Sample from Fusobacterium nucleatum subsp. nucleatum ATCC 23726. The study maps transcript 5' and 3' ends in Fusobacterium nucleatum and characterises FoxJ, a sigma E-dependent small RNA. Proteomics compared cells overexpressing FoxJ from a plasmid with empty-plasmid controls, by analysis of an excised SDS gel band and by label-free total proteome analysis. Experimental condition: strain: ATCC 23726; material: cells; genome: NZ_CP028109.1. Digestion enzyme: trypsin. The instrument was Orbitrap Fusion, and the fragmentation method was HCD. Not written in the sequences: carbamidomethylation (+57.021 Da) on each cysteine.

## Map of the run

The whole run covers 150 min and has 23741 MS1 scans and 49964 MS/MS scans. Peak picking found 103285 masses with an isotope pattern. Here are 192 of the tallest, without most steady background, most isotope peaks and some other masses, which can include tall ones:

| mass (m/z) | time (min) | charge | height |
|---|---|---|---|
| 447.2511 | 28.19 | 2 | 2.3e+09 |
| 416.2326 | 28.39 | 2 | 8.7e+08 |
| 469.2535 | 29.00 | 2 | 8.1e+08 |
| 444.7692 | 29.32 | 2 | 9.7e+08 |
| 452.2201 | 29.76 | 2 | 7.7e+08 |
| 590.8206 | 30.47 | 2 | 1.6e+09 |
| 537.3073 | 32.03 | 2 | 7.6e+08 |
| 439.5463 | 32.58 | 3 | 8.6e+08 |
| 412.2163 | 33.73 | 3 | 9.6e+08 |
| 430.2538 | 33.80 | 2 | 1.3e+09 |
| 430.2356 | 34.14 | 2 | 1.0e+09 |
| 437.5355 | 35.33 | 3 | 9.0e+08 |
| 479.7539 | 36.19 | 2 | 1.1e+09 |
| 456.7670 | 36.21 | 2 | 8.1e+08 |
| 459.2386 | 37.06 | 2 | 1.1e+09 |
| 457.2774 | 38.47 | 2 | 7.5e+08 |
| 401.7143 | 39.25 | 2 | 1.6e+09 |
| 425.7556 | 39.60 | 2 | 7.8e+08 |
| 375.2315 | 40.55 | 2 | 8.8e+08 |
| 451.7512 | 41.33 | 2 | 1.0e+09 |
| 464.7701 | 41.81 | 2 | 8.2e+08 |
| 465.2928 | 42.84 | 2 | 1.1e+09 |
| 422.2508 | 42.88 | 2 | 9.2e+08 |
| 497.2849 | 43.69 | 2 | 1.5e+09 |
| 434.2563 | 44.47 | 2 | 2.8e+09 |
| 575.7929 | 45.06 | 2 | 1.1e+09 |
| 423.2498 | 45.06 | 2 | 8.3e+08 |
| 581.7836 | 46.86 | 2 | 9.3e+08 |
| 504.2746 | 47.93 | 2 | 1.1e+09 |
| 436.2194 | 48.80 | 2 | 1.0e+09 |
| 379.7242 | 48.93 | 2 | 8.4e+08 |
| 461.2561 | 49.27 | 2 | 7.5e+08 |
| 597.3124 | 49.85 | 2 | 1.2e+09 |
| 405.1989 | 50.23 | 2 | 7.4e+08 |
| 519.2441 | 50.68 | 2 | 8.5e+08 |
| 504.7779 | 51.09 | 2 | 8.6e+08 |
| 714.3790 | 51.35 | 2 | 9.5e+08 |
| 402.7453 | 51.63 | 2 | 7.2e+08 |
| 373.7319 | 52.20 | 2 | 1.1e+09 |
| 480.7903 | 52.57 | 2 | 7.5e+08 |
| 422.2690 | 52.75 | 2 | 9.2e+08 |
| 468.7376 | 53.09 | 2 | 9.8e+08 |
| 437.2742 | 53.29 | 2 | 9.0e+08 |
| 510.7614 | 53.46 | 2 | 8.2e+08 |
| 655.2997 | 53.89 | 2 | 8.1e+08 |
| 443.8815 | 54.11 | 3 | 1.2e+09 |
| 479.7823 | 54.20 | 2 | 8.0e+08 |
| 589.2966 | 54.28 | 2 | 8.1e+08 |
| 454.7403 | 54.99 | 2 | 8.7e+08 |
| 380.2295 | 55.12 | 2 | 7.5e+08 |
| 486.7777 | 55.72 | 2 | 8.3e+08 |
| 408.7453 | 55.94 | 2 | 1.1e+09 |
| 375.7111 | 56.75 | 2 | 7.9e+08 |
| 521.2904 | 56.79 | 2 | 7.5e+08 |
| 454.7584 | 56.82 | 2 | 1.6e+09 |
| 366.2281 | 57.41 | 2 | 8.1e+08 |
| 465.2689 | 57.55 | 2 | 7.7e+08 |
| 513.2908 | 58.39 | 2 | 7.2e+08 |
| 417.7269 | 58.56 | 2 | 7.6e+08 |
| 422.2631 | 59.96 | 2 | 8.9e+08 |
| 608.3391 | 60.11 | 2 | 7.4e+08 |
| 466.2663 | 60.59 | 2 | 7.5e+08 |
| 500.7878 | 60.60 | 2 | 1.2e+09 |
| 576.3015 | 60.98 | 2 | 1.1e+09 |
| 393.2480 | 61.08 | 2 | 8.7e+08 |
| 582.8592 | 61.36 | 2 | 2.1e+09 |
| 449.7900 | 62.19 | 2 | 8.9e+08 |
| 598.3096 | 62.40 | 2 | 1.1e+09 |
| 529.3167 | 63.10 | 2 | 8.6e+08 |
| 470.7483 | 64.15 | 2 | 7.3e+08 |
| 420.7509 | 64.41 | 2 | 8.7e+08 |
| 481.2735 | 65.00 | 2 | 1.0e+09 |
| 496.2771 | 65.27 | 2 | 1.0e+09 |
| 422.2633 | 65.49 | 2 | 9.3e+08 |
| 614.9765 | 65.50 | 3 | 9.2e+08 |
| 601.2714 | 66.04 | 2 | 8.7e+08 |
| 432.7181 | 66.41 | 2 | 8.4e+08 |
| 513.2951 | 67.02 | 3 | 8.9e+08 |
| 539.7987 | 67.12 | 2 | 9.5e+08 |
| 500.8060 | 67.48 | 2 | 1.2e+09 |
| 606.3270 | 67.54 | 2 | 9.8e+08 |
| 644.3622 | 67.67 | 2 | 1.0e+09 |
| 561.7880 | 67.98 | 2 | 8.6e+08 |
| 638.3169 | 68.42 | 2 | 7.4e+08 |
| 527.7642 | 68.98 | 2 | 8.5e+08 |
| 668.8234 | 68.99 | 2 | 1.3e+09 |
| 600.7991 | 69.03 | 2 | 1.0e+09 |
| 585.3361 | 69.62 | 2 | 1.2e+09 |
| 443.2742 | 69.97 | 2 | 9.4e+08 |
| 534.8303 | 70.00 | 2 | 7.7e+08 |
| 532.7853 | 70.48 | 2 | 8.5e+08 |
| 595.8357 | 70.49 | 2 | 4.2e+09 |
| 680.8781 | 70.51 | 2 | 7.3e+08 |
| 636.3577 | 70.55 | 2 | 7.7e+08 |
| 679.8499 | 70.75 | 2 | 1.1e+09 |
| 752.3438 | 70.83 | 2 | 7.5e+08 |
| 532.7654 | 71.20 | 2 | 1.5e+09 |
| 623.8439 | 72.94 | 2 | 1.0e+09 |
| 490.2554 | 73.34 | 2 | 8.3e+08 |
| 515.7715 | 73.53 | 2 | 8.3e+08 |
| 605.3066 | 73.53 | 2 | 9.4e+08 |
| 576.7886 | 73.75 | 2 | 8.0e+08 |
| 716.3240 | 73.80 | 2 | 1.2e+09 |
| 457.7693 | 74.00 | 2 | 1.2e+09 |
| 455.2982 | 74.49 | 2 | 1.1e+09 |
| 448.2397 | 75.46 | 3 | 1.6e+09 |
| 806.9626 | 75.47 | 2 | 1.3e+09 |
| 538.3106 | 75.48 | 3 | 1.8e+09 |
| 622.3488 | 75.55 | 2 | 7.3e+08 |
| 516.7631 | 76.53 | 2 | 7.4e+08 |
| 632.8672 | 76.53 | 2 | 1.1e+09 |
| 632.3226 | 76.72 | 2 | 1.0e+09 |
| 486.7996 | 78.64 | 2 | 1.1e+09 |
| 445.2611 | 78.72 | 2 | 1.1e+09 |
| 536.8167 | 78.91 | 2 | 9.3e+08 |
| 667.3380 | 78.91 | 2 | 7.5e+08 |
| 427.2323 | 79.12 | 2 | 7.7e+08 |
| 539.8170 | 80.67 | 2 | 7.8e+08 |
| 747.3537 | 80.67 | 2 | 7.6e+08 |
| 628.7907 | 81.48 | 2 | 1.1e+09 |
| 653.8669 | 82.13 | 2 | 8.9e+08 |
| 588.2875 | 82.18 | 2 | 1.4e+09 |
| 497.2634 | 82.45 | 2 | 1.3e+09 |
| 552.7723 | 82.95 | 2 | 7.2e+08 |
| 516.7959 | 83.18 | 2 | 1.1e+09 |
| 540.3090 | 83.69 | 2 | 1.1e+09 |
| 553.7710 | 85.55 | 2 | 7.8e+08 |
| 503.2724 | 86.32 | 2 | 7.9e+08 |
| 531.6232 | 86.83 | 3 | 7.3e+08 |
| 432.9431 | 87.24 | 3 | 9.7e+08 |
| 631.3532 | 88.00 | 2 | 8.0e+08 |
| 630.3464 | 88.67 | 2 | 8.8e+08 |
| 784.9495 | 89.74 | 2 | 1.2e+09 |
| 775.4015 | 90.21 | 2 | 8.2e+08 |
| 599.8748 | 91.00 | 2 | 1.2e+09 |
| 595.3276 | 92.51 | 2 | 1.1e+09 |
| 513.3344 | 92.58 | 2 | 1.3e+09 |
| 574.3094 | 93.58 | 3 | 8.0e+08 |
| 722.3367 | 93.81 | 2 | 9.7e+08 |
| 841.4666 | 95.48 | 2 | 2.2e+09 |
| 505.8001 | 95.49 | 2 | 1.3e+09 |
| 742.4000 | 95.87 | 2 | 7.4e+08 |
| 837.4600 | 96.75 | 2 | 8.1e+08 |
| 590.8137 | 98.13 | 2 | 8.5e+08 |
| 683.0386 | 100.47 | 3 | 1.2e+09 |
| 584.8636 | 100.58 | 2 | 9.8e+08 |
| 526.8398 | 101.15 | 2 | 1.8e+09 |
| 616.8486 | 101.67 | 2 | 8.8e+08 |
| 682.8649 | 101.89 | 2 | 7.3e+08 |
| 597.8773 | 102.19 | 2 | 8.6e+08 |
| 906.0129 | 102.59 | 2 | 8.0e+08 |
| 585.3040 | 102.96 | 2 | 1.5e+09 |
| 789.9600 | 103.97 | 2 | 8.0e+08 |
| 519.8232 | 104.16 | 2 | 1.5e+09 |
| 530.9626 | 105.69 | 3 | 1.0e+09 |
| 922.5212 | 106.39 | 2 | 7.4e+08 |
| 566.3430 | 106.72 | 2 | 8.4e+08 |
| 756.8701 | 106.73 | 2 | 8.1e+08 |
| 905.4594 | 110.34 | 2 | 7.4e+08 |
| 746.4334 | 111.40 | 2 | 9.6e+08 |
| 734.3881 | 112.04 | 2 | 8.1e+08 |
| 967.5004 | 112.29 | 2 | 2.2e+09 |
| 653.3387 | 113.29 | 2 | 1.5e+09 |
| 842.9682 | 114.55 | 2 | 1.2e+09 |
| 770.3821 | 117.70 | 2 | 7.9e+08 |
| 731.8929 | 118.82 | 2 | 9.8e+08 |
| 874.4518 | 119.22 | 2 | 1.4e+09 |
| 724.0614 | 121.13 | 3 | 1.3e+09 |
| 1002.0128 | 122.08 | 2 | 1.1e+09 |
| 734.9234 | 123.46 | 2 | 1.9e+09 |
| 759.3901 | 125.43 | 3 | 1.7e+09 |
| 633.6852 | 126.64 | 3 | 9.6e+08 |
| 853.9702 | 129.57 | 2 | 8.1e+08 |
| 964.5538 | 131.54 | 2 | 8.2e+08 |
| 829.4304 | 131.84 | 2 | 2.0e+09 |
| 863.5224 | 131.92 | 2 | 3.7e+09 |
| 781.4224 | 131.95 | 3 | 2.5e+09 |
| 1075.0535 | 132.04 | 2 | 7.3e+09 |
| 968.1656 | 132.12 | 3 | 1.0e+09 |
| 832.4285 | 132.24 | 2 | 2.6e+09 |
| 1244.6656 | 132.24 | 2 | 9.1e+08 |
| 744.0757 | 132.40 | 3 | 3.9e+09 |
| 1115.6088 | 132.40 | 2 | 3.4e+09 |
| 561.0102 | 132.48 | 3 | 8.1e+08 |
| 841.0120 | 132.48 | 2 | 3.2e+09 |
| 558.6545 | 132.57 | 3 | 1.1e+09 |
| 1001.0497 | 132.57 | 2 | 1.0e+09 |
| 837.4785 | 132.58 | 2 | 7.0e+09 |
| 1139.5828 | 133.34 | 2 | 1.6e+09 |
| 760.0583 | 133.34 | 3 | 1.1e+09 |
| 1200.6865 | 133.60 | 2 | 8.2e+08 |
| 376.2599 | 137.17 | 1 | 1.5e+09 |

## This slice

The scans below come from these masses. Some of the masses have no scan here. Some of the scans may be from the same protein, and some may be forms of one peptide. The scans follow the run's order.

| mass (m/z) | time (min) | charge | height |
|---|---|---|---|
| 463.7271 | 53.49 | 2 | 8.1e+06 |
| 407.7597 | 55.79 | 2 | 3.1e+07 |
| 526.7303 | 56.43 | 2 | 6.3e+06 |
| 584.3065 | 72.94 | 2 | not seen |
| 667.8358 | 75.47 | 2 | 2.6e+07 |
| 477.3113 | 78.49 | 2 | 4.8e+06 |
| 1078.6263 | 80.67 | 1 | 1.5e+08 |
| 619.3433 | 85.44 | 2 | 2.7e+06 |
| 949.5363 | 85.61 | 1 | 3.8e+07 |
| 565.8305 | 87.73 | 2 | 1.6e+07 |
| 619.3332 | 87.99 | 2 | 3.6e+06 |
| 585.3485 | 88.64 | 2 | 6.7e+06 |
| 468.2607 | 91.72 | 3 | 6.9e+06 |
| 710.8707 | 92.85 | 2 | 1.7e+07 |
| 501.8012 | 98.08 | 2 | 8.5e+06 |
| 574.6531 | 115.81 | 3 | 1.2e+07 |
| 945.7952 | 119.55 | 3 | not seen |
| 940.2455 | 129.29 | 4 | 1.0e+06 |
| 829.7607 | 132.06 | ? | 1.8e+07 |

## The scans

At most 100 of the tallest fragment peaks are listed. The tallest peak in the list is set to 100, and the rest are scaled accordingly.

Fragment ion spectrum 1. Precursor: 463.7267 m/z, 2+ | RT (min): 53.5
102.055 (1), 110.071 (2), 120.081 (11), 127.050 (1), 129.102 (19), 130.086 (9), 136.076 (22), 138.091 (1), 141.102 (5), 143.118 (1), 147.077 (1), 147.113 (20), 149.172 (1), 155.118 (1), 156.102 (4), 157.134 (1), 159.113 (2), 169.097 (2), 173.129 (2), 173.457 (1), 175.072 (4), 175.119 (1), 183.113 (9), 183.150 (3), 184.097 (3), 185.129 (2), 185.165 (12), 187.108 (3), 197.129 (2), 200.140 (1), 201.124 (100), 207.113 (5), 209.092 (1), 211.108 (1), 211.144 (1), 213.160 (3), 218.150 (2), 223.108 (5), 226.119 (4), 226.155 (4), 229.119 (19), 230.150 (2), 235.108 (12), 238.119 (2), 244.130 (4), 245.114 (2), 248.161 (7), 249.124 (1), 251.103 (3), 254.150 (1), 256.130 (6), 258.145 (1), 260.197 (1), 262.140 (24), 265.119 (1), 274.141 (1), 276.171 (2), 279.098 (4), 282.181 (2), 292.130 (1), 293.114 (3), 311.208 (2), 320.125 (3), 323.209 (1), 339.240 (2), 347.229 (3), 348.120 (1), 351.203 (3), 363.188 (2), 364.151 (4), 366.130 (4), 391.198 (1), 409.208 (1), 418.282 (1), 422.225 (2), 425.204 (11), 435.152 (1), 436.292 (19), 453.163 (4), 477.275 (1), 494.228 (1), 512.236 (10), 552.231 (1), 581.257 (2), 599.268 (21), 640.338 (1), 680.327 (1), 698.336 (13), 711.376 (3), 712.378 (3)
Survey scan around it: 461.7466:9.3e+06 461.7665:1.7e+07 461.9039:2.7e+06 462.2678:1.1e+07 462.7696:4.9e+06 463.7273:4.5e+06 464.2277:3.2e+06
Fragment annotation:
mz,ion
147.113,y1
262.140,y2
425.204,y3
512.236,y4
599.268,y5
698.336,y6
229.119,b2
129.102,y1-H2O
130.086,y1-NH3
244.130,y2-H2O
245.114,y2-NH3
494.228,y4-H2O
581.257,y5-H2O
680.327,y6-H2O
211.108,b2-H2O
201.124,a2
147.077,internal-SS-CO
159.113,internal-VS-CO
169.097,internal-VS-H2O
175.072,internal-SS
185.165,internal-LV-CO
187.108,internal-VS
213.160,internal-LV
223.108,internal-SY-CO
251.103,internal-SY
256.130,internal-VSS-H2O
274.141,internal-VSS
279.098,internal-YD
348.120,internal-SYD-H2O
366.130,internal-SYD
453.163,internal-SSYD
136.076,imm. Y
Sequence: DLVSSYDK
Estimated confidence: high, 99%

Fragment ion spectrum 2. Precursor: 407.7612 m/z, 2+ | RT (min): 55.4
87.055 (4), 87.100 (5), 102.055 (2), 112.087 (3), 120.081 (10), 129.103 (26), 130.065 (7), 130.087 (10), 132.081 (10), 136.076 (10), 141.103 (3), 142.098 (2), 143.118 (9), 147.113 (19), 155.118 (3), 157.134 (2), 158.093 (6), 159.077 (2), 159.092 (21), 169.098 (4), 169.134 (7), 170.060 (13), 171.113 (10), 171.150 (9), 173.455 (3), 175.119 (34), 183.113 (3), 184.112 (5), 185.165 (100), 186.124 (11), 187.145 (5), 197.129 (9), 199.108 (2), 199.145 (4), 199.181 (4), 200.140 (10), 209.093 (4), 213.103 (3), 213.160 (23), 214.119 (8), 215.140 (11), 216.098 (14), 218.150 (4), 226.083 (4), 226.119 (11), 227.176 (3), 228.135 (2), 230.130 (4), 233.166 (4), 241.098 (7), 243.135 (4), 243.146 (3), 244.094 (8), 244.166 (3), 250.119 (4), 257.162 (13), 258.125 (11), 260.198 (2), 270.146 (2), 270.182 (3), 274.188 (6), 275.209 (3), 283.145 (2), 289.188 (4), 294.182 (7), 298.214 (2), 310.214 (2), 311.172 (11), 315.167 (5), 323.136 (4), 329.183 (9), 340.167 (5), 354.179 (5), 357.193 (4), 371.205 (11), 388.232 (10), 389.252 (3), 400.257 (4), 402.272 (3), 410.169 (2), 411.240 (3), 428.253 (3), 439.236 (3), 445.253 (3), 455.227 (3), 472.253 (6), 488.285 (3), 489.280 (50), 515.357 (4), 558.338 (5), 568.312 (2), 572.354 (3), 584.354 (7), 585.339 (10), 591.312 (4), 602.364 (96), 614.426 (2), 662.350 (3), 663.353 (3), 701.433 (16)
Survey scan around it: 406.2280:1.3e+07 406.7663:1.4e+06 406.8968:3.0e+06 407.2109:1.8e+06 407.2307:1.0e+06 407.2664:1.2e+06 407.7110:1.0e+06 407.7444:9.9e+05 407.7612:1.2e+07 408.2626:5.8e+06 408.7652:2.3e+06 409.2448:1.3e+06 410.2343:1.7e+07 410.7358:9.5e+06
Fragment annotation:
mz,ion
175.119,y1
274.188,y2
388.232,y3
489.280,y4
602.364,y5
701.433,y6
213.160,b2
158.093,y1-NH3
257.162,y2-NH3
371.205,y3-NH3
472.253,y4-NH3
584.354,y5-H2O
585.339,y5-NH3
185.165,a2
186.124,internal-NV-CO
187.145,internal-IT-CO
197.129,internal-IT-H2O
214.119,internal-NV
215.140,internal-IT
216.098,internal-TN
311.172,internal-ITN-H2O
315.167,internal-TNV
329.183,internal-ITN
428.253,internal-VITN
87.055,imm. N
112.087,imm. R-NH3
Sequence: LVITNVR
Estimated confidence: high, 99%

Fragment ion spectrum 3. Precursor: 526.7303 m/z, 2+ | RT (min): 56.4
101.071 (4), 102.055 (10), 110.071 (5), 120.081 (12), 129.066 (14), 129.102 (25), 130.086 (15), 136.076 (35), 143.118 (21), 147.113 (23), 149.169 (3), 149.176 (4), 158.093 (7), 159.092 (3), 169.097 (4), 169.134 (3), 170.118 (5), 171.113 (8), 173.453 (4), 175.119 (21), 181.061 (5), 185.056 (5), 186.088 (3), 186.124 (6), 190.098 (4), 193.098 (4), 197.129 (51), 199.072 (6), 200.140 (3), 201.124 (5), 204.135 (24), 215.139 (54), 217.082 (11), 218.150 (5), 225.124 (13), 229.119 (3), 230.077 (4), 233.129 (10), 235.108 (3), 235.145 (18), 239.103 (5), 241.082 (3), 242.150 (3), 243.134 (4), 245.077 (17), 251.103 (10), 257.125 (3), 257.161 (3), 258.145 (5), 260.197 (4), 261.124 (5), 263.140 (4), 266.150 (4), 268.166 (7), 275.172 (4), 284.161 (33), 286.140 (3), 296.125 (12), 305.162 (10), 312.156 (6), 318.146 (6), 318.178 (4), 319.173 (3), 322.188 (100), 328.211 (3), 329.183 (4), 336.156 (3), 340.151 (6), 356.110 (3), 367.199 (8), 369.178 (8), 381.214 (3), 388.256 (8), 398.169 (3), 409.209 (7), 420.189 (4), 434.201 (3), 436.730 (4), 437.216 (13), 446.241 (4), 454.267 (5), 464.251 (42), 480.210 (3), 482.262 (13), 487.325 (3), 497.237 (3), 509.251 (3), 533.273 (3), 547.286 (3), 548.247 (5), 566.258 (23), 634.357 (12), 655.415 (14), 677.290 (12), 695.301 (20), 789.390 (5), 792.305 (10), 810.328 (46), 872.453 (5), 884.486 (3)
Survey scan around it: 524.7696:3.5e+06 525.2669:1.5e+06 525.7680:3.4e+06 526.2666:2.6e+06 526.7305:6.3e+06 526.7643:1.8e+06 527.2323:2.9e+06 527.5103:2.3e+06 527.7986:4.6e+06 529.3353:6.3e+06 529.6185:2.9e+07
Fragment annotation:
mz,ion
175.119,y1
322.188,y2
437.216,y3
566.258,y4
695.301,y5
810.328,y6
243.134,b2
158.093,y1-NH3
305.162,y2-NH3
420.189,y3-NH3
548.247,y4-H2O
677.290,y5-H2O
225.124,b2-H2O
340.151,b3-H2O
102.055,a1
215.139,a2
120.081,imm. F
Sequence: EIDEEDFR
Estimated confidence: high, 99%

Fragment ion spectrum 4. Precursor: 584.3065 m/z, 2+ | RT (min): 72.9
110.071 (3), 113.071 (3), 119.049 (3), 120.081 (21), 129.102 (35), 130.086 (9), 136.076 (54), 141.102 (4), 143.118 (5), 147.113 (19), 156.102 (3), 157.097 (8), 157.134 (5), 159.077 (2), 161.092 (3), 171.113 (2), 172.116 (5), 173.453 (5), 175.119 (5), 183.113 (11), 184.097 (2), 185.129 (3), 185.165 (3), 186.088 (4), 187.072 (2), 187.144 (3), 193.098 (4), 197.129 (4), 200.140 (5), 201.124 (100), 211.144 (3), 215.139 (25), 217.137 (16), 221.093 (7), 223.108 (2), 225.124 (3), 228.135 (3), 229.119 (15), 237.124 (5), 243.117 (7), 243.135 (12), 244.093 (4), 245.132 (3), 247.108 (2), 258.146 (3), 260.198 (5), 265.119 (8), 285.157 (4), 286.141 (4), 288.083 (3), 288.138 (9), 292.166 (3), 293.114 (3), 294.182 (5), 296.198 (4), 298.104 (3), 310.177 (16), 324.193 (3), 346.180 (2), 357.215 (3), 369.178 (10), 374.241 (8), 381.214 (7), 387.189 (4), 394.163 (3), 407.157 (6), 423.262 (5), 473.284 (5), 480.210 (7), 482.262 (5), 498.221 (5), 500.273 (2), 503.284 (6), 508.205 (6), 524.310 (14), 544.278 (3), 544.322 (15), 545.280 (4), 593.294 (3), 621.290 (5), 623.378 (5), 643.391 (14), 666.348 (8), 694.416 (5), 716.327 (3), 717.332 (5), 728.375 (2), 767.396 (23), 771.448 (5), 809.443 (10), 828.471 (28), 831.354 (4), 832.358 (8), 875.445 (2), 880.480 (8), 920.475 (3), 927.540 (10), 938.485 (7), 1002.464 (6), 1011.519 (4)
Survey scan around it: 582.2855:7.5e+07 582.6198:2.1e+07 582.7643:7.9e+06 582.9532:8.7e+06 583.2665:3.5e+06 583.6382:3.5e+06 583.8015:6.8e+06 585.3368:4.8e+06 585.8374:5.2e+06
Fragment annotation:
mz,ion
147.113,y1
260.198,y2
374.241,y3
503.284,y4
666.348,y5
767.396,y6
880.480,y7
1011.519,y8
157.097,b2
288.138,b3
130.086,y1-NH3
357.215,y3-NH3
129.102,a2
346.180,internal-MIT
394.163,internal-TYE
407.157,internal-YEN
508.205,internal-TYEN
136.076,imm. Y
Sequence: GVMITYENIK
Estimated confidence: high, 99%

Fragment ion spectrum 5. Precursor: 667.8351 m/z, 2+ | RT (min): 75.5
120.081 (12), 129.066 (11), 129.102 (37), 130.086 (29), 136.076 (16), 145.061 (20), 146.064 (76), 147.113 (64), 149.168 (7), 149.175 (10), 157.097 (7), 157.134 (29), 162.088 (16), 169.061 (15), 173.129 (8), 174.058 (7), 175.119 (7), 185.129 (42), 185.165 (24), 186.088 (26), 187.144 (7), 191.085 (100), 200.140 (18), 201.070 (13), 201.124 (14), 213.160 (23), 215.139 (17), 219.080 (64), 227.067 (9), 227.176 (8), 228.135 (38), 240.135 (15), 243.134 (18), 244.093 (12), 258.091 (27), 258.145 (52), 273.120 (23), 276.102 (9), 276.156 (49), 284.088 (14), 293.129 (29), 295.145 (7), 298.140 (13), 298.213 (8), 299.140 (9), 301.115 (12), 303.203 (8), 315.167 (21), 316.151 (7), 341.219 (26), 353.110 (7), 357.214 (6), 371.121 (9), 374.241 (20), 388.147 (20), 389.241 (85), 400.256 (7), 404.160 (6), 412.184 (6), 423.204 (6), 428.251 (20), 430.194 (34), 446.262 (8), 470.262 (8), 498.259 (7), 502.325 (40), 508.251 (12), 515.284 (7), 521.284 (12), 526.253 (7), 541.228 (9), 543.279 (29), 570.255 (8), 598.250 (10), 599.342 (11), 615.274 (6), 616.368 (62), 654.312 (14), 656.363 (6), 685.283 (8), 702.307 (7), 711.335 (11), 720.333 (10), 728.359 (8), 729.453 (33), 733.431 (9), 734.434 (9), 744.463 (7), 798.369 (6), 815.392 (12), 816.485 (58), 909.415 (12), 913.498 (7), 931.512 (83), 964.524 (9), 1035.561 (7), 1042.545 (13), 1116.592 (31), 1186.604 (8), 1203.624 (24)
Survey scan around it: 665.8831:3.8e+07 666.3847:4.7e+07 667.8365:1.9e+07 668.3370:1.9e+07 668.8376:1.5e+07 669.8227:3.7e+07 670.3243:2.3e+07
Fragment annotation:
mz,ion
147.113,y1
276.156,y2
389.241,y3
502.325,y4
616.368,y5
729.453,y6
816.485,y7
931.512,y8
1116.592,y10
1203.624,y11
219.080,b2
276.102,b3
404.160,b4
129.102,y1-H2O
130.086,y1-NH3
258.145,y2-H2O
599.342,y5-NH3
913.498,y8-H2O
1042.545,y9-NH3
521.284,y9-H2O^2
1186.604,y11-NH3
201.070,b2-H2O
258.091,b3-H2O
191.085,a2
145.061,internal-SG
173.129,internal-SL-CO
186.088,internal-GQ
200.140,internal-LN-CO
201.124,internal-SL
215.139,internal-LE-CO
227.176,internal-IL
228.135,internal-LN
243.134,internal-LE
244.093,internal-QD
273.120,internal-SGQ
298.140,internal-DSL-H2O
301.115,internal-GQD
315.167,internal-SLN
316.151,internal-DSL
341.219,internal-LNI
388.147,internal-SGQD
428.251,internal-SLNI
430.194,internal-DSLN
470.262,internal-NILE
Sequence: MSGQDSLNILEK
Estimated confidence: high, 99%

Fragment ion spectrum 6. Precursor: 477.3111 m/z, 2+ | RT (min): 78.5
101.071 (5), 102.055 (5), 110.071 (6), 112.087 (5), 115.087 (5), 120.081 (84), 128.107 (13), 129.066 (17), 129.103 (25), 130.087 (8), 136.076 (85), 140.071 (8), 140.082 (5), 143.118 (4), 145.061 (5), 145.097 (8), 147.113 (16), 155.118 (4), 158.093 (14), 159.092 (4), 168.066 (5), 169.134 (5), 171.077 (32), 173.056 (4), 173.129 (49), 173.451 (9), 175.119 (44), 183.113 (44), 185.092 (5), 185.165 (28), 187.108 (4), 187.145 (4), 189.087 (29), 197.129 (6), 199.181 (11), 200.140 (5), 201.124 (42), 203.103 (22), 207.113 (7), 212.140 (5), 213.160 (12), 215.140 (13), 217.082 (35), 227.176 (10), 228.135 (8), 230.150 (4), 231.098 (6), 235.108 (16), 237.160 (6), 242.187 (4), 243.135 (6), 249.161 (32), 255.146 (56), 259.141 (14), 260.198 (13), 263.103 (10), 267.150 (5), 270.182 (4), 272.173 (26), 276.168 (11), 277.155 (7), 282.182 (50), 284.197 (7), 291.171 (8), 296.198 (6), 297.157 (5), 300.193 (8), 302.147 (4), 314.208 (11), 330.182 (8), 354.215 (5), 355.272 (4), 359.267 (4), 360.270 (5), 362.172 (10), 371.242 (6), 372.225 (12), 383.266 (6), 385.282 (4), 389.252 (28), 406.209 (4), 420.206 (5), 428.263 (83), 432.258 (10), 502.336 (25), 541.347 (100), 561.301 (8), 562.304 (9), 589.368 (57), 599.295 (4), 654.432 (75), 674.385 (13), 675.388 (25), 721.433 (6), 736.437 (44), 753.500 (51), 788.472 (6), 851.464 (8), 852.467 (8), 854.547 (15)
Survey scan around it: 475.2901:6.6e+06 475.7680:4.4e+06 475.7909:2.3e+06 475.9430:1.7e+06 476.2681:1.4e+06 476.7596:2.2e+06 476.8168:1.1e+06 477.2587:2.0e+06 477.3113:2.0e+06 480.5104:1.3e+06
Fragment annotation:
mz,ion
175.119,y1
272.173,y2
371.242,y3
428.263,y4
541.347,y5
654.432,y6
753.500,y7
854.547,y8
201.124,b2
300.193,b3
158.093,y1-NH3
255.146,y2-NH3
354.215,y3-NH3
183.113,b2-H2O
282.182,b3-H2O
173.129,a2
270.182,internal-LGV
284.197,internal-ILG
296.198,internal-TVI-H2O
314.208,internal-TVI
383.266,internal-VILG
112.087,imm. R-NH3
Sequence: VTVILGVPR
Estimated confidence: high, 99%

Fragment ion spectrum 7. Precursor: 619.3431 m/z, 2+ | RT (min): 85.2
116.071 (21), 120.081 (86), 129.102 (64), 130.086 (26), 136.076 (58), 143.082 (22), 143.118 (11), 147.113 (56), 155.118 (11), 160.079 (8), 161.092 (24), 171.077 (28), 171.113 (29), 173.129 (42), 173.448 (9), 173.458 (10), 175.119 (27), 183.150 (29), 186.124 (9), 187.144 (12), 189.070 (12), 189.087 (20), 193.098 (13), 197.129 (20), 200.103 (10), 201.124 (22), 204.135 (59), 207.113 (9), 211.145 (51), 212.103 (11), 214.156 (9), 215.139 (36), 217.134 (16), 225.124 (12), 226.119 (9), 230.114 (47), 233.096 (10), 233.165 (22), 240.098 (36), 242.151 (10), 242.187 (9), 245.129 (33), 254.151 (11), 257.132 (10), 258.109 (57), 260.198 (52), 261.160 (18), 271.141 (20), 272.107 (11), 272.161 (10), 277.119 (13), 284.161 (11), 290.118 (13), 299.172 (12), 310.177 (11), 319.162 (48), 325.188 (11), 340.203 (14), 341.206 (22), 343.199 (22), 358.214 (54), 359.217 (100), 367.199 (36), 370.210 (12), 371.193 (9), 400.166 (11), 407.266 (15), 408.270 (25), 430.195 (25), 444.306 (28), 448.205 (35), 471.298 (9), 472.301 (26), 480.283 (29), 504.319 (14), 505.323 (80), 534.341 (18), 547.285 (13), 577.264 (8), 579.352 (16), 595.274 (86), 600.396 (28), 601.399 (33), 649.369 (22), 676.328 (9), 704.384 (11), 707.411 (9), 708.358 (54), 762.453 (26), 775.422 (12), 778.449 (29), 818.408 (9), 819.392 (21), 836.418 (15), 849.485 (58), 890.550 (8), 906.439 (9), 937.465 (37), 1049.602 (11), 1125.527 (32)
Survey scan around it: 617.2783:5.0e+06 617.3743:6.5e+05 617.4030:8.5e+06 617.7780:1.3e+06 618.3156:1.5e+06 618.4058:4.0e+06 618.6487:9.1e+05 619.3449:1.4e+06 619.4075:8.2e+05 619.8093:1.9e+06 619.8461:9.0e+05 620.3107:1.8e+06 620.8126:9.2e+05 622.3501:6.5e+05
Fragment annotation:
mz,ion
147.113,y1
310.177,y2
367.199,y3
480.283,y4
579.352,y5
707.411,y6
778.449,y7
849.485,y8
1049.602,y10
189.087,b2
129.102,y1-H2O
130.086,y1-NH3
171.077,b2-H2O
258.109,b3-H2O
371.193,b4-H2O
161.092,a2
136.076,imm. Y
Sequence: STSIAAQVLGYK
Estimated confidence: high, 99%

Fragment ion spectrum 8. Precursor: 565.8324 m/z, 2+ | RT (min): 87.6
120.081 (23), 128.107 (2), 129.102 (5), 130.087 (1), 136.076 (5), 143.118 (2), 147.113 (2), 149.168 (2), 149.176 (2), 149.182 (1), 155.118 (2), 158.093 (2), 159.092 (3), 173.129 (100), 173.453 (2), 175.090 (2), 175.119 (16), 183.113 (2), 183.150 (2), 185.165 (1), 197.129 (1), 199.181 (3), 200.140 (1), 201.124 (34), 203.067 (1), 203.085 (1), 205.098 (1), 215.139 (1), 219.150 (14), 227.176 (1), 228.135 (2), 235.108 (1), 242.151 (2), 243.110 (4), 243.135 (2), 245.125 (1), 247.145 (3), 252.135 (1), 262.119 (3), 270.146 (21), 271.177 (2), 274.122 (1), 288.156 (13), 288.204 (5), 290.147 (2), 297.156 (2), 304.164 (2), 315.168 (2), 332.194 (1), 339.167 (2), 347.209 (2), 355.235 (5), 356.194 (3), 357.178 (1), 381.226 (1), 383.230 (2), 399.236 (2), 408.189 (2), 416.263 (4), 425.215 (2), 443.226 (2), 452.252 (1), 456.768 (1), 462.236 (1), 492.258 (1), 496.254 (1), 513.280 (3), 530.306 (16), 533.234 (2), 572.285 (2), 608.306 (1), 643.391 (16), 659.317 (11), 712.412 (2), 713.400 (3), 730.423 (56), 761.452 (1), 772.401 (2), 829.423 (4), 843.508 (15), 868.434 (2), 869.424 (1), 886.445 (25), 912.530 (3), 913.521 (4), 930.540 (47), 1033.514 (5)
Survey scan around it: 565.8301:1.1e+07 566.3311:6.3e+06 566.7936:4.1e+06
Fragment annotation:
mz,ion
175.119,y1
288.204,y2
416.263,y3
530.306,y4
643.391,y5
730.423,y6
843.508,y7
930.540,y8
201.124,b2
288.156,b3
158.093,y1-NH3
271.177,y2-NH3
399.236,y3-NH3
513.280,y4-NH3
712.412,y6-H2O
713.400,y6-NH3
912.530,y8-H2O
913.521,y8-NH3
456.768,y8-H2O^2
183.113,b2-H2O
270.146,b3-H2O
383.230,b4-H2O
173.129,a2
200.140,internal-LN-CO
228.135,internal-LN
242.151,internal-QL
243.110,internal-NQ
297.156,internal-SLN-H2O
315.168,internal-SLN
356.194,internal-LNQ
443.226,internal-SLNQ
Sequence: SLSLSLNQLR
Estimated confidence: high, 99%
Looks chimeric with: VFGGISFYSR [z=2] - b2 247.145, b3 304.164, y3 425.215, y4 572.285, y5 659.317, y6 772.401, y7 829.423, y8 886.445, y9 1033.514

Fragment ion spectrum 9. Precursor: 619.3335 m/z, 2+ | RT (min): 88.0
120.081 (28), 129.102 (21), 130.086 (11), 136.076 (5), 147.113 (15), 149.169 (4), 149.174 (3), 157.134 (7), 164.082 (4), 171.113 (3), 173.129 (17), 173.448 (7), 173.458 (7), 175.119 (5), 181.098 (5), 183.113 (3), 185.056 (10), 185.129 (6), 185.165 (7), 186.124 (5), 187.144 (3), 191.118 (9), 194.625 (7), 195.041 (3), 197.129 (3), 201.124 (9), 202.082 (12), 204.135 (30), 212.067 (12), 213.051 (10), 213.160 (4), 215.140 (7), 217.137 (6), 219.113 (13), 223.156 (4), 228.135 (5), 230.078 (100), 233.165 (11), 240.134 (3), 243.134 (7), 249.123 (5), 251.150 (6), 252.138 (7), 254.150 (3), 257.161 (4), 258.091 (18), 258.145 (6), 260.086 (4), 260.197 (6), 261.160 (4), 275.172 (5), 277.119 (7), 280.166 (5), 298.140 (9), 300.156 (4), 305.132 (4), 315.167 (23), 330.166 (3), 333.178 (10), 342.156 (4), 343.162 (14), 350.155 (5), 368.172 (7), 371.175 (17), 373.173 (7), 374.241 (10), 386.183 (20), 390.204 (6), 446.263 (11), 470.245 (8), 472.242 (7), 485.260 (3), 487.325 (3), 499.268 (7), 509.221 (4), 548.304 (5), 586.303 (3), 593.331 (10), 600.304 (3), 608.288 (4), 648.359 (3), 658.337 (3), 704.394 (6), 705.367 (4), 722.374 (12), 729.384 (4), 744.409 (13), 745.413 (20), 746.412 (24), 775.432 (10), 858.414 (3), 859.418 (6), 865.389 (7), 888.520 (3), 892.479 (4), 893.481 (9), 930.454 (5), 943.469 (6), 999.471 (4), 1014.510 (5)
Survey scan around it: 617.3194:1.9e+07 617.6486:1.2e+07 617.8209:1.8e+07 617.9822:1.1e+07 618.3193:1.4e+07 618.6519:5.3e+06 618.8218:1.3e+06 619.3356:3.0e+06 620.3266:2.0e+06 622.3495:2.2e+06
Fragment annotation:
mz,ion
147.113,y1
204.135,y2
374.241,y4
548.304,y6
704.394,y8
775.432,y9
888.520,y10
219.113,b2
350.155,b3
129.102,y1-H2O
130.086,y1-NH3
186.124,y2-H2O
191.118,a2
120.081,imm. F
Sequence: AFMLAGVSSGIGK
Estimated confidence: high, 99%

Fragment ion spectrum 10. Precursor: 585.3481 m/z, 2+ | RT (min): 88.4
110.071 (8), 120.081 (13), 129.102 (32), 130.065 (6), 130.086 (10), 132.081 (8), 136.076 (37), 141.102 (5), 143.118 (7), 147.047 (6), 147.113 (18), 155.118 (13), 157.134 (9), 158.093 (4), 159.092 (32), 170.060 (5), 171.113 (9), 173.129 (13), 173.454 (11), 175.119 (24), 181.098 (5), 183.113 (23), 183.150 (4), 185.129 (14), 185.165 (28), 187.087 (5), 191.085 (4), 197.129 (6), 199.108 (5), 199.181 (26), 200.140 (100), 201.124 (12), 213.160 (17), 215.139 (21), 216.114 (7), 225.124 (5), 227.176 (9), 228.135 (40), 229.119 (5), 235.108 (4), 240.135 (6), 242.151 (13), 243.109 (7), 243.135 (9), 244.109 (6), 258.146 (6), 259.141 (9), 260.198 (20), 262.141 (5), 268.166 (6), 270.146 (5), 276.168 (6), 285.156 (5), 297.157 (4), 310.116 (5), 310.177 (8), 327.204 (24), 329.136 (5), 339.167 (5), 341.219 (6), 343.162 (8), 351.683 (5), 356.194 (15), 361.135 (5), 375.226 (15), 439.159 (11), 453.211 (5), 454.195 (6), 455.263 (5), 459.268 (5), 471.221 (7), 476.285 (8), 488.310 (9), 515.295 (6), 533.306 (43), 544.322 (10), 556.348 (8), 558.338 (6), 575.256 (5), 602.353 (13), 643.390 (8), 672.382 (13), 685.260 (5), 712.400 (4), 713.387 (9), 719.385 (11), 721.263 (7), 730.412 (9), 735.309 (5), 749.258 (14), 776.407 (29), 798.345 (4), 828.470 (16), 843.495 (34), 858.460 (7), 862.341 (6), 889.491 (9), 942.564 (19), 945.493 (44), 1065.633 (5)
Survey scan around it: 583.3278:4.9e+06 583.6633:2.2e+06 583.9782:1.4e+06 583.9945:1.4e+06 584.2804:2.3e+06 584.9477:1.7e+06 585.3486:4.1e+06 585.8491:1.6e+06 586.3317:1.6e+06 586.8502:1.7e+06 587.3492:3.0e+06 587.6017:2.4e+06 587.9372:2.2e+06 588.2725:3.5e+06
Fragment annotation:
mz,ion
147.113,y1
260.198,y2
375.226,y3
488.310,y4
602.353,y5
730.412,y6
843.495,y7
942.564,y8
228.135,b2
327.204,b3
129.102,y1-H2O
130.086,y1-NH3
712.400,y6-H2O
713.387,y6-NH3
310.177,b3-NH3
200.140,a2
341.219,internal-VLQ
343.162,internal-NID
356.194,internal-LQN
455.263,internal-VLQN
471.221,internal-QNID
Sequence: NLVLQNIDLK
Estimated confidence: high, 99%
Looks chimeric with: GDHEM[Oxidation]YLLGWGTVTR [z=3] - y1 175.119, y2 276.168, b3 310.116, b4 439.159, y4 476.285, y5 533.306, y6 719.385, b6 749.258, y7 776.407, b7 862.341, y8 889.491

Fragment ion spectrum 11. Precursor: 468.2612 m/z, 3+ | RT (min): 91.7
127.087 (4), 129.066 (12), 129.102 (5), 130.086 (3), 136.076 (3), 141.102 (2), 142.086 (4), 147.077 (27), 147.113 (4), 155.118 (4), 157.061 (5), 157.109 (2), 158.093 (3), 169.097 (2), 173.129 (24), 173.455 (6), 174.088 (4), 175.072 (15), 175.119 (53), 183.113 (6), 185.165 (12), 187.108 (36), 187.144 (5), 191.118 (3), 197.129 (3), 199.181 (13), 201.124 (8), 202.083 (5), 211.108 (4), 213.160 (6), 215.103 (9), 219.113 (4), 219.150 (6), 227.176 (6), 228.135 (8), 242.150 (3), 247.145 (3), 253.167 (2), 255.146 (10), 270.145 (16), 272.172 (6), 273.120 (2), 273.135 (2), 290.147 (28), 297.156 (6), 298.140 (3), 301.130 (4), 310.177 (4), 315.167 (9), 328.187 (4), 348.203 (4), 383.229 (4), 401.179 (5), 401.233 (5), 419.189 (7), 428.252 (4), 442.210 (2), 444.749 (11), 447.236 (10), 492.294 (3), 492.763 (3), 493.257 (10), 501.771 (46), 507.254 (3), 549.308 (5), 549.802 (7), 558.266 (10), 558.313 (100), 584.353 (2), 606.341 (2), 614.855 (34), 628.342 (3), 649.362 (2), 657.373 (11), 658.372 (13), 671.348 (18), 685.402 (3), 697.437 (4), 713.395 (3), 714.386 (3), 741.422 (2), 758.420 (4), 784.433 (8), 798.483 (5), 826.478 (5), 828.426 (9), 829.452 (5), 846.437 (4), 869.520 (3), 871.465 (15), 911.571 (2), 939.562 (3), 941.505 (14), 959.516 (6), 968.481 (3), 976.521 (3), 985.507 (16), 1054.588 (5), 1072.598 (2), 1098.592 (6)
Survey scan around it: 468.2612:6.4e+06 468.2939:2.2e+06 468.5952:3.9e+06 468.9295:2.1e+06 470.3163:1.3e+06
Fragment annotation:
mz,ion
175.119,y1
290.147,y2
419.189,y3
444.749,y7^2
501.771,y8^2
558.313,y9^2
614.855,y10^2
658.372,y11^2
175.072,b2
157.109,y1-H2O
158.093,y1-NH3
273.120,y2-NH3
401.179,y3-H2O
558.266,y4-NH3
671.348,y5-NH3
784.433,y6-NH3
871.465,y7-NH3
985.507,y8-NH3
492.763,y8-H2O^2
493.257,y8-NH3^2
1098.592,y9-NH3
549.308,y9-H2O^2
549.802,y9-NH3^2
606.341,y10-NH3^2
649.362,y11-H2O^2
157.061,b2-H2O
270.145,b3-H2O
383.229,b4-H2O
147.077,a2
173.129,internal-SI-CO
174.088,internal-NS-CO
183.113,internal-SI-H2O
199.181,internal-IL-CO
201.124,internal-SI
202.083,internal-NS
227.176,internal-IL
228.135,internal-LN
297.156,internal-LNS-H2O
315.167,internal-LNS
428.252,internal-SILN
Sequence: SSILNSLLREDR
Estimated confidence: high, 99%

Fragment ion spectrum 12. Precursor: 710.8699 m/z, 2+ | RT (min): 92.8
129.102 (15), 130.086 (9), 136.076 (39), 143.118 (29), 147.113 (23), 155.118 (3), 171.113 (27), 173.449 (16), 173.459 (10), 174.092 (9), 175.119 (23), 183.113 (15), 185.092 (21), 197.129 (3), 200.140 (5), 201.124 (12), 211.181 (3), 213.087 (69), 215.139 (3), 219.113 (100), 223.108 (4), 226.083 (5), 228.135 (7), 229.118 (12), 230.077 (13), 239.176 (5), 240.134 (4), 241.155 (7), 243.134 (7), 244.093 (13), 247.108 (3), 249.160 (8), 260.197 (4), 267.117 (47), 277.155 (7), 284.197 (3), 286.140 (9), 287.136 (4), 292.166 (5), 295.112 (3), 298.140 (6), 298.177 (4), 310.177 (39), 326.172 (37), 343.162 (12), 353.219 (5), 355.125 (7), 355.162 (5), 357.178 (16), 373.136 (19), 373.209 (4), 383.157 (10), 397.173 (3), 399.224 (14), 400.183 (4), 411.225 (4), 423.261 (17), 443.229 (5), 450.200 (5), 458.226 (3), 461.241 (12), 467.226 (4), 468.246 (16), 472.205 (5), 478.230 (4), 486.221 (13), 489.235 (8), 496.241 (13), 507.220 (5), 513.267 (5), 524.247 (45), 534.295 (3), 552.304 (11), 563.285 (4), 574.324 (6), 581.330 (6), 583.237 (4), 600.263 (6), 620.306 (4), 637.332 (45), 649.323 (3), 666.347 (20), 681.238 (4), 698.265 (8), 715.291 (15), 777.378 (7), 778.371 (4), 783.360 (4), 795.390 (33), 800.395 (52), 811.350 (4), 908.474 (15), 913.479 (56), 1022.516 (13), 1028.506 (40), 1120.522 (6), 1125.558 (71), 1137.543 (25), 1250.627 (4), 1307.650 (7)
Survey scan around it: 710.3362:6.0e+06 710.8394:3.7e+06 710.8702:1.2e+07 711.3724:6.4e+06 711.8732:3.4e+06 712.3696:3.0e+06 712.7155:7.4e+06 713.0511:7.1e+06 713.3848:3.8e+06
Fragment annotation:
mz,ion
147.113,y1
310.177,y2
423.261,y3
552.304,y4
666.347,y5
795.390,y6
908.474,y7
1022.516,y8
1137.543,y9
1250.627,y10
1307.650,y11
171.113,b2
284.197,b3
399.224,b4
513.267,b5
129.102,y1-H2O
130.086,y1-NH3
292.166,y2-H2O
534.295,y4-H2O
649.323,y5-NH3
777.378,y6-H2O
1120.522,y9-NH3
496.241,b5-NH3
143.118,a2
286.140,internal-GID
343.162,internal-IDN
355.125,internal-ENE-H2O
357.178,internal-NLE
373.136,internal-ENE
400.183,internal-GIDN
472.205,internal-DNLE
486.221,internal-LENE
136.076,imm. Y
Sequence: LGIDNLENEIYK
Estimated confidence: low, 50%
Other candidates: IGIDNLENEIYK (low, 50%)
Looks chimeric with: YMPDLYLGYER [z=2] - y1 175.119, b2 295.112, y3 467.226, y4 524.247, y5 637.332, y6 800.395, y7 913.479, y8 1028.506, y9 1125.558

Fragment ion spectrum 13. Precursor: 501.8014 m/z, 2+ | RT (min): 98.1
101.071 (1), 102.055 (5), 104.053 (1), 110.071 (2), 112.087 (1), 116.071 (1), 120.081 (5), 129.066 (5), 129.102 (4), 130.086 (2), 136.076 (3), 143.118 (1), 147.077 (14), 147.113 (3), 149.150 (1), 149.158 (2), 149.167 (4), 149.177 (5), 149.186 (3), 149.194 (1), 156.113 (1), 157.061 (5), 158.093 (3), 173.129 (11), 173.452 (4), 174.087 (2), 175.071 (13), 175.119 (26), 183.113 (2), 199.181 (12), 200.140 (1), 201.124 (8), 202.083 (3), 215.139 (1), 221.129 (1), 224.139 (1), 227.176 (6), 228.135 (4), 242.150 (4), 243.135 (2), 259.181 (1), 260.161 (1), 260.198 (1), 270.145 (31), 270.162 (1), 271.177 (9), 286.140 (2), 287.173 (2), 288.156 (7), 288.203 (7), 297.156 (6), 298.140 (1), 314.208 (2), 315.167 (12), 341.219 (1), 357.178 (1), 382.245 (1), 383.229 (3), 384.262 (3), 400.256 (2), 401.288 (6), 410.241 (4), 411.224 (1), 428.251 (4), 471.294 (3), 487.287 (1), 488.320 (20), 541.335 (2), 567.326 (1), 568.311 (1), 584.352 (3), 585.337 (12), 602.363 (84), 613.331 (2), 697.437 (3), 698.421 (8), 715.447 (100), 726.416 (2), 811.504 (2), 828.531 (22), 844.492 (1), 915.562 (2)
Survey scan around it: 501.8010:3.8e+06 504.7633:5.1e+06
Fragment annotation:
mz,ion
175.119,y1
288.203,y2
401.288,y3
488.320,y4
602.363,y5
715.447,y6
828.531,y7
915.562,y8
175.071,b2
288.156,b3
158.093,y1-NH3
271.177,y2-NH3
384.262,y3-NH3
471.294,y4-NH3
584.352,y5-H2O
585.337,y5-NH3
697.437,y6-H2O
698.421,y6-NH3
811.504,y7-NH3
157.061,b2-H2O
270.145,b3-H2O
383.229,b4-H2O
147.077,a2
260.161,a3
173.129,internal-SI-CO
174.087,internal-NS-CO
183.113,internal-SI-H2O
199.181,internal-IL-CO
200.140,internal-LN-CO
201.124,internal-SI
202.083,internal-NS
227.176,internal-IL
228.135,internal-LN
297.156,internal-LNS-H2O
314.208,internal-SIL
315.167,internal-LNS
341.219,internal-ILN
428.251,internal-SILN
112.087,imm. R-NH3
Sequence: SSILNSLLR
Estimated confidence: high, 99%

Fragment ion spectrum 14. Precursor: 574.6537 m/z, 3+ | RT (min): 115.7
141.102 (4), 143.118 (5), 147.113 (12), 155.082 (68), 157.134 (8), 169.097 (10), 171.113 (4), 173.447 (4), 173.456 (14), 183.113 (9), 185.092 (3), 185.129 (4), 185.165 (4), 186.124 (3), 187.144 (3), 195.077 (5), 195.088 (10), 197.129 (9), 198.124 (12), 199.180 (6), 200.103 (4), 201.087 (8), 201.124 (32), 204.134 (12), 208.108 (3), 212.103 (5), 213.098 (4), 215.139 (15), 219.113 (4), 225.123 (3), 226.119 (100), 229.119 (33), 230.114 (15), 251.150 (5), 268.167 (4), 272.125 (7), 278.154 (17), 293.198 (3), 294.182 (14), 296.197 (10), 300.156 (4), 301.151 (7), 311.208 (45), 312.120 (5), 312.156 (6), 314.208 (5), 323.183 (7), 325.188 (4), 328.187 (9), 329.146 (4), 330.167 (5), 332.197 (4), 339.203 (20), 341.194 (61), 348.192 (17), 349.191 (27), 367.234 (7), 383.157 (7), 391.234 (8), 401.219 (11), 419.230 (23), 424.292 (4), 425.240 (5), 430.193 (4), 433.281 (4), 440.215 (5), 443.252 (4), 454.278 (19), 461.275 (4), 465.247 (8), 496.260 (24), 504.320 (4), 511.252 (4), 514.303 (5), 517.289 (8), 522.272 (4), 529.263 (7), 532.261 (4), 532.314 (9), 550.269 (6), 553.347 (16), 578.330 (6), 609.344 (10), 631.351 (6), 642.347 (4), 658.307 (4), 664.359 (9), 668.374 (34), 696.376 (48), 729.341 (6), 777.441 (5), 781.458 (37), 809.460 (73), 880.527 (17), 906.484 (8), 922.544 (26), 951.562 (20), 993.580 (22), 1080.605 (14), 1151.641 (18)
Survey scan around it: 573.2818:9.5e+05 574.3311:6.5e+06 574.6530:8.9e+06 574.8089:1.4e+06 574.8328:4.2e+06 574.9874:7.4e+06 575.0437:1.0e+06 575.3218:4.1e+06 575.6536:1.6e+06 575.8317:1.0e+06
Fragment annotation:
mz,ion
147.113,y1
204.134,y2
341.194,y3
454.278,y4
553.347,y5
668.374,y6
781.458,y7
391.234,y7^2
880.527,y8
951.562,y9
1080.605,y10
1151.641,y11
229.119,b2
443.252,b4
642.347,b6
186.124,y2-H2O
323.183,y3-H2O
631.351,y12-H2O^2
425.240,b4-H2O
201.124,a2
314.208,a3
272.125,internal-AEA
300.156,internal-EAV
301.151,internal-TQA
312.156,internal-DLT-H2O
328.187,internal-VID
329.146,internal-QAE
330.167,internal-DLT
430.193,internal-TQAE
465.247,internal-DVIH
Sequence: IDLTQAEAVIDVIHGK
Estimated confidence: fairly high, 95%
Looks chimeric with: GPAIISLFAMK [z=2] - b2 155.082, b3 226.119, y2 278.154, b4 339.203, y3 349.191, y4 496.260, y5 609.344, y6 696.376, y7 809.460, y8 922.544, y9 993.580

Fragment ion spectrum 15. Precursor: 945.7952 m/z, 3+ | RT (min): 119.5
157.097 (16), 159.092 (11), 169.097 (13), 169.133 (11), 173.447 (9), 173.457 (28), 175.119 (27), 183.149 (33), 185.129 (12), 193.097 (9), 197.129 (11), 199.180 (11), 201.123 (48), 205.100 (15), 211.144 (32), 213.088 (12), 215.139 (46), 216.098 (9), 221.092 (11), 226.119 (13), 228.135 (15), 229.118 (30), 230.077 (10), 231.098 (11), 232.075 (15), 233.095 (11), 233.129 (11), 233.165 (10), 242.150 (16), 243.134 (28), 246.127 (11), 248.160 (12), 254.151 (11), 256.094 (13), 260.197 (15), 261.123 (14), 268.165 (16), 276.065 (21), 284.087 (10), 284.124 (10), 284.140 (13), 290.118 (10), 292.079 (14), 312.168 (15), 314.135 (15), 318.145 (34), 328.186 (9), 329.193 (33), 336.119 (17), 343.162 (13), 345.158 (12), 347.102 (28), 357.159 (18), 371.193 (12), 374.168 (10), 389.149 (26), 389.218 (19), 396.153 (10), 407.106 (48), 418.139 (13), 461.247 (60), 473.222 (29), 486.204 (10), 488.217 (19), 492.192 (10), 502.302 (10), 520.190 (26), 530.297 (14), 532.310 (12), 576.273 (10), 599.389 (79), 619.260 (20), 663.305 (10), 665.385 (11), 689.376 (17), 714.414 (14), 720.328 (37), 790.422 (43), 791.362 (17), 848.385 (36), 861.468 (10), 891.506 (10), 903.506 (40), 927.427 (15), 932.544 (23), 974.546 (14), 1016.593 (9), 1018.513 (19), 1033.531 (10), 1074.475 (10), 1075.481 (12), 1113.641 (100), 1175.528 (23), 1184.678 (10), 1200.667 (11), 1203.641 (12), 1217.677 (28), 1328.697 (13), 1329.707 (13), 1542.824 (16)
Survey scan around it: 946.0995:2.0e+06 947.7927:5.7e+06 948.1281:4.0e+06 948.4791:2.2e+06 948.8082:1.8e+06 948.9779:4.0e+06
Fragment annotation:
mz,ion
175.119,y1
329.193,y3
689.376,y6
790.422,y7
903.506,y8
1016.593,y9
1113.641,y10
1184.678,y11
233.095,b2
290.118,b3
312.168,y3-NH3
205.100,a2
Sequence: TMGFCAIQGYGMTETAPIITFNVPGR isolated at M+3
Estimated confidence: fairly high, 90%

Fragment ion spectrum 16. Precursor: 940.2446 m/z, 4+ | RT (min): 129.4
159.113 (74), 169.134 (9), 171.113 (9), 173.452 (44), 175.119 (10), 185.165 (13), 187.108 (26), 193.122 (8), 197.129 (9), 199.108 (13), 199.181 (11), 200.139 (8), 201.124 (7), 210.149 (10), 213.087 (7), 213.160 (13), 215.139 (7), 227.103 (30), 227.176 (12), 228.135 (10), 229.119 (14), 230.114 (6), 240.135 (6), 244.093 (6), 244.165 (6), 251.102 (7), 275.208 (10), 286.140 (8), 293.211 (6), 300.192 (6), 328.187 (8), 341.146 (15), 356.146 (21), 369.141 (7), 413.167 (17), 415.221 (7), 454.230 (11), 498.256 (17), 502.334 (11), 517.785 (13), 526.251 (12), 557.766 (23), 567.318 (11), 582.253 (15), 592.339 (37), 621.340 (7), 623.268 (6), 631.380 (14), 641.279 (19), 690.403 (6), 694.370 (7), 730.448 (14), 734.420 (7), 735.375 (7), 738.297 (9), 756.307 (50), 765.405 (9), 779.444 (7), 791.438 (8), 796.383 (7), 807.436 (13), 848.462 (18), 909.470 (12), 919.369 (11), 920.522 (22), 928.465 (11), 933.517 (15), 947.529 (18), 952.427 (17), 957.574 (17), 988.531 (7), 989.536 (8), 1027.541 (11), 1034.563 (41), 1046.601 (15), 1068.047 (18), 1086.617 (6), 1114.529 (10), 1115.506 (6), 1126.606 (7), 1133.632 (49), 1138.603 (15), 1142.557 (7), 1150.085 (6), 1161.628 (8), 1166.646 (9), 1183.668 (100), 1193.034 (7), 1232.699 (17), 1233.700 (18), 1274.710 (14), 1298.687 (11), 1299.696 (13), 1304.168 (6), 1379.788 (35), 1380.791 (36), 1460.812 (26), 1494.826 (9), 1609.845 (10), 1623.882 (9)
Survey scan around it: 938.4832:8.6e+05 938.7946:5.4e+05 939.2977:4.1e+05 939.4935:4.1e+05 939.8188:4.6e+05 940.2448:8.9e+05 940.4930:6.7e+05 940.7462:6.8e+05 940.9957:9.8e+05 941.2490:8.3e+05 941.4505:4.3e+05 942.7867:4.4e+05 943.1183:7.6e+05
Fragment annotation:
mz,ion
275.208,y2
502.334,y4
631.380,y5
730.448,y6
957.574,y8
1086.617,y9
1183.668,y10
592.339,y10^2
1379.788,y12
690.403,y12^2
1494.826,y13
1609.845,y14
1068.047,y19^2
187.108,b2
300.192,b3
415.221,b4
807.436,b8
920.522,b9
1034.563,b10
517.785,b10^2
1133.632,b11
567.318,b11^2
1232.699,b12
1460.812,b14
1623.882,b15
1166.646,y10-NH3
1304.168,y23-H2O^2
159.113,a2
779.444,a8
169.134,internal-PV-CO
171.113,internal-GI
185.165,internal-VL-CO
197.129,internal-PV
199.108,internal-PE-CO
200.139,internal-IN-CO
201.124,internal-LD-CO
213.087,internal-DP
213.160,internal-VL
227.103,internal-PE
228.135,internal-IN
229.119,internal-LD
244.093,internal-EN
286.140,internal-GID
328.187,internal-VLD
341.146,internal-PEN
356.146,internal-PEE
413.167,internal-PEEG
454.230,internal-PENL
526.251,internal-PEEGI
641.279,internal-PEEGID
1233.700,b12 M+1
1380.791,y12 M+1
Sequence: SVLDLAAHINVVLDYPEEGIDDPVPENLVENLKK
Estimated confidence: high, 99%

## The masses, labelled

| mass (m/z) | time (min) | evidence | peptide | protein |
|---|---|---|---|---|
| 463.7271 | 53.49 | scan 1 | DLVSSYDK | mnmE |
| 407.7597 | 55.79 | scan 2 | LVITNVR | mnmE |
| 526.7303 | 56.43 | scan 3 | EIDEEDFR | mnmE |
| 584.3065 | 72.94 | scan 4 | GVMITYENIK | AMP-binding enzyme (D5RDK8) |
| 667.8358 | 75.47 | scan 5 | MSGQDSLNILEK | mnmE |
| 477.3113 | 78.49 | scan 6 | VTVILGVPR | AMP-binding enzyme (D5RDK8) |
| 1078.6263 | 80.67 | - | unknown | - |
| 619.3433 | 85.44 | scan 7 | STSIAAQVLGYK | cbiA |
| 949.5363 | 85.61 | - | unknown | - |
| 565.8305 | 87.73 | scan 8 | SLSLSLNQLR | mnmE |
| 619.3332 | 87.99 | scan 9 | AFMLAGVSSGIGK | cbiA |
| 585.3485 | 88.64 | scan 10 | NLVLQNIDLK | cbiA |
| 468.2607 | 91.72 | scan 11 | SSILNSLLREDR | mnmE |
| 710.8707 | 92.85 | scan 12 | LGIDNLENEIYK (I or L uncertain) | mnmE |
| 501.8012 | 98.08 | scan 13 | SSILNSLLR | mnmE |
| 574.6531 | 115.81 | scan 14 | IDLTQAEAVIDVIHGK | mnmE |
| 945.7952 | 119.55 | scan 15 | TMGFCAIQGYGMTETAPIITFNVPGR isolated at M+3 | AMP-binding enzyme (D5RDK8) |
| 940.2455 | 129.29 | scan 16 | SVLDLAAHINVVLDYPEEGIDDPVPENLVENLKK | a variant or close relative of mnmE |
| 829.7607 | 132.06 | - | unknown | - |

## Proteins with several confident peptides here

- Scans 1, 2, 3, 5, 8, 11, 12, 13, 14 and 16: 10 peptides of tRNA modification GTPase MnmE (mnmE, Q8RHA2) or of its close relatives.
- Scans 4, 6 and 15: 3 peptides of AMP-binding enzyme (HMPREF0397_1293, D5RDK8). These scans cover residues 158-167, 231-239 and 309-334 of its 436 residues.
- Scans 7, 9 and 10: 3 peptides of Cobyrinate a,c-diamide synthase (cbiA, Q8R659). These scans cover residues 3-15, 119-130 and 204-213 of its 444 residues.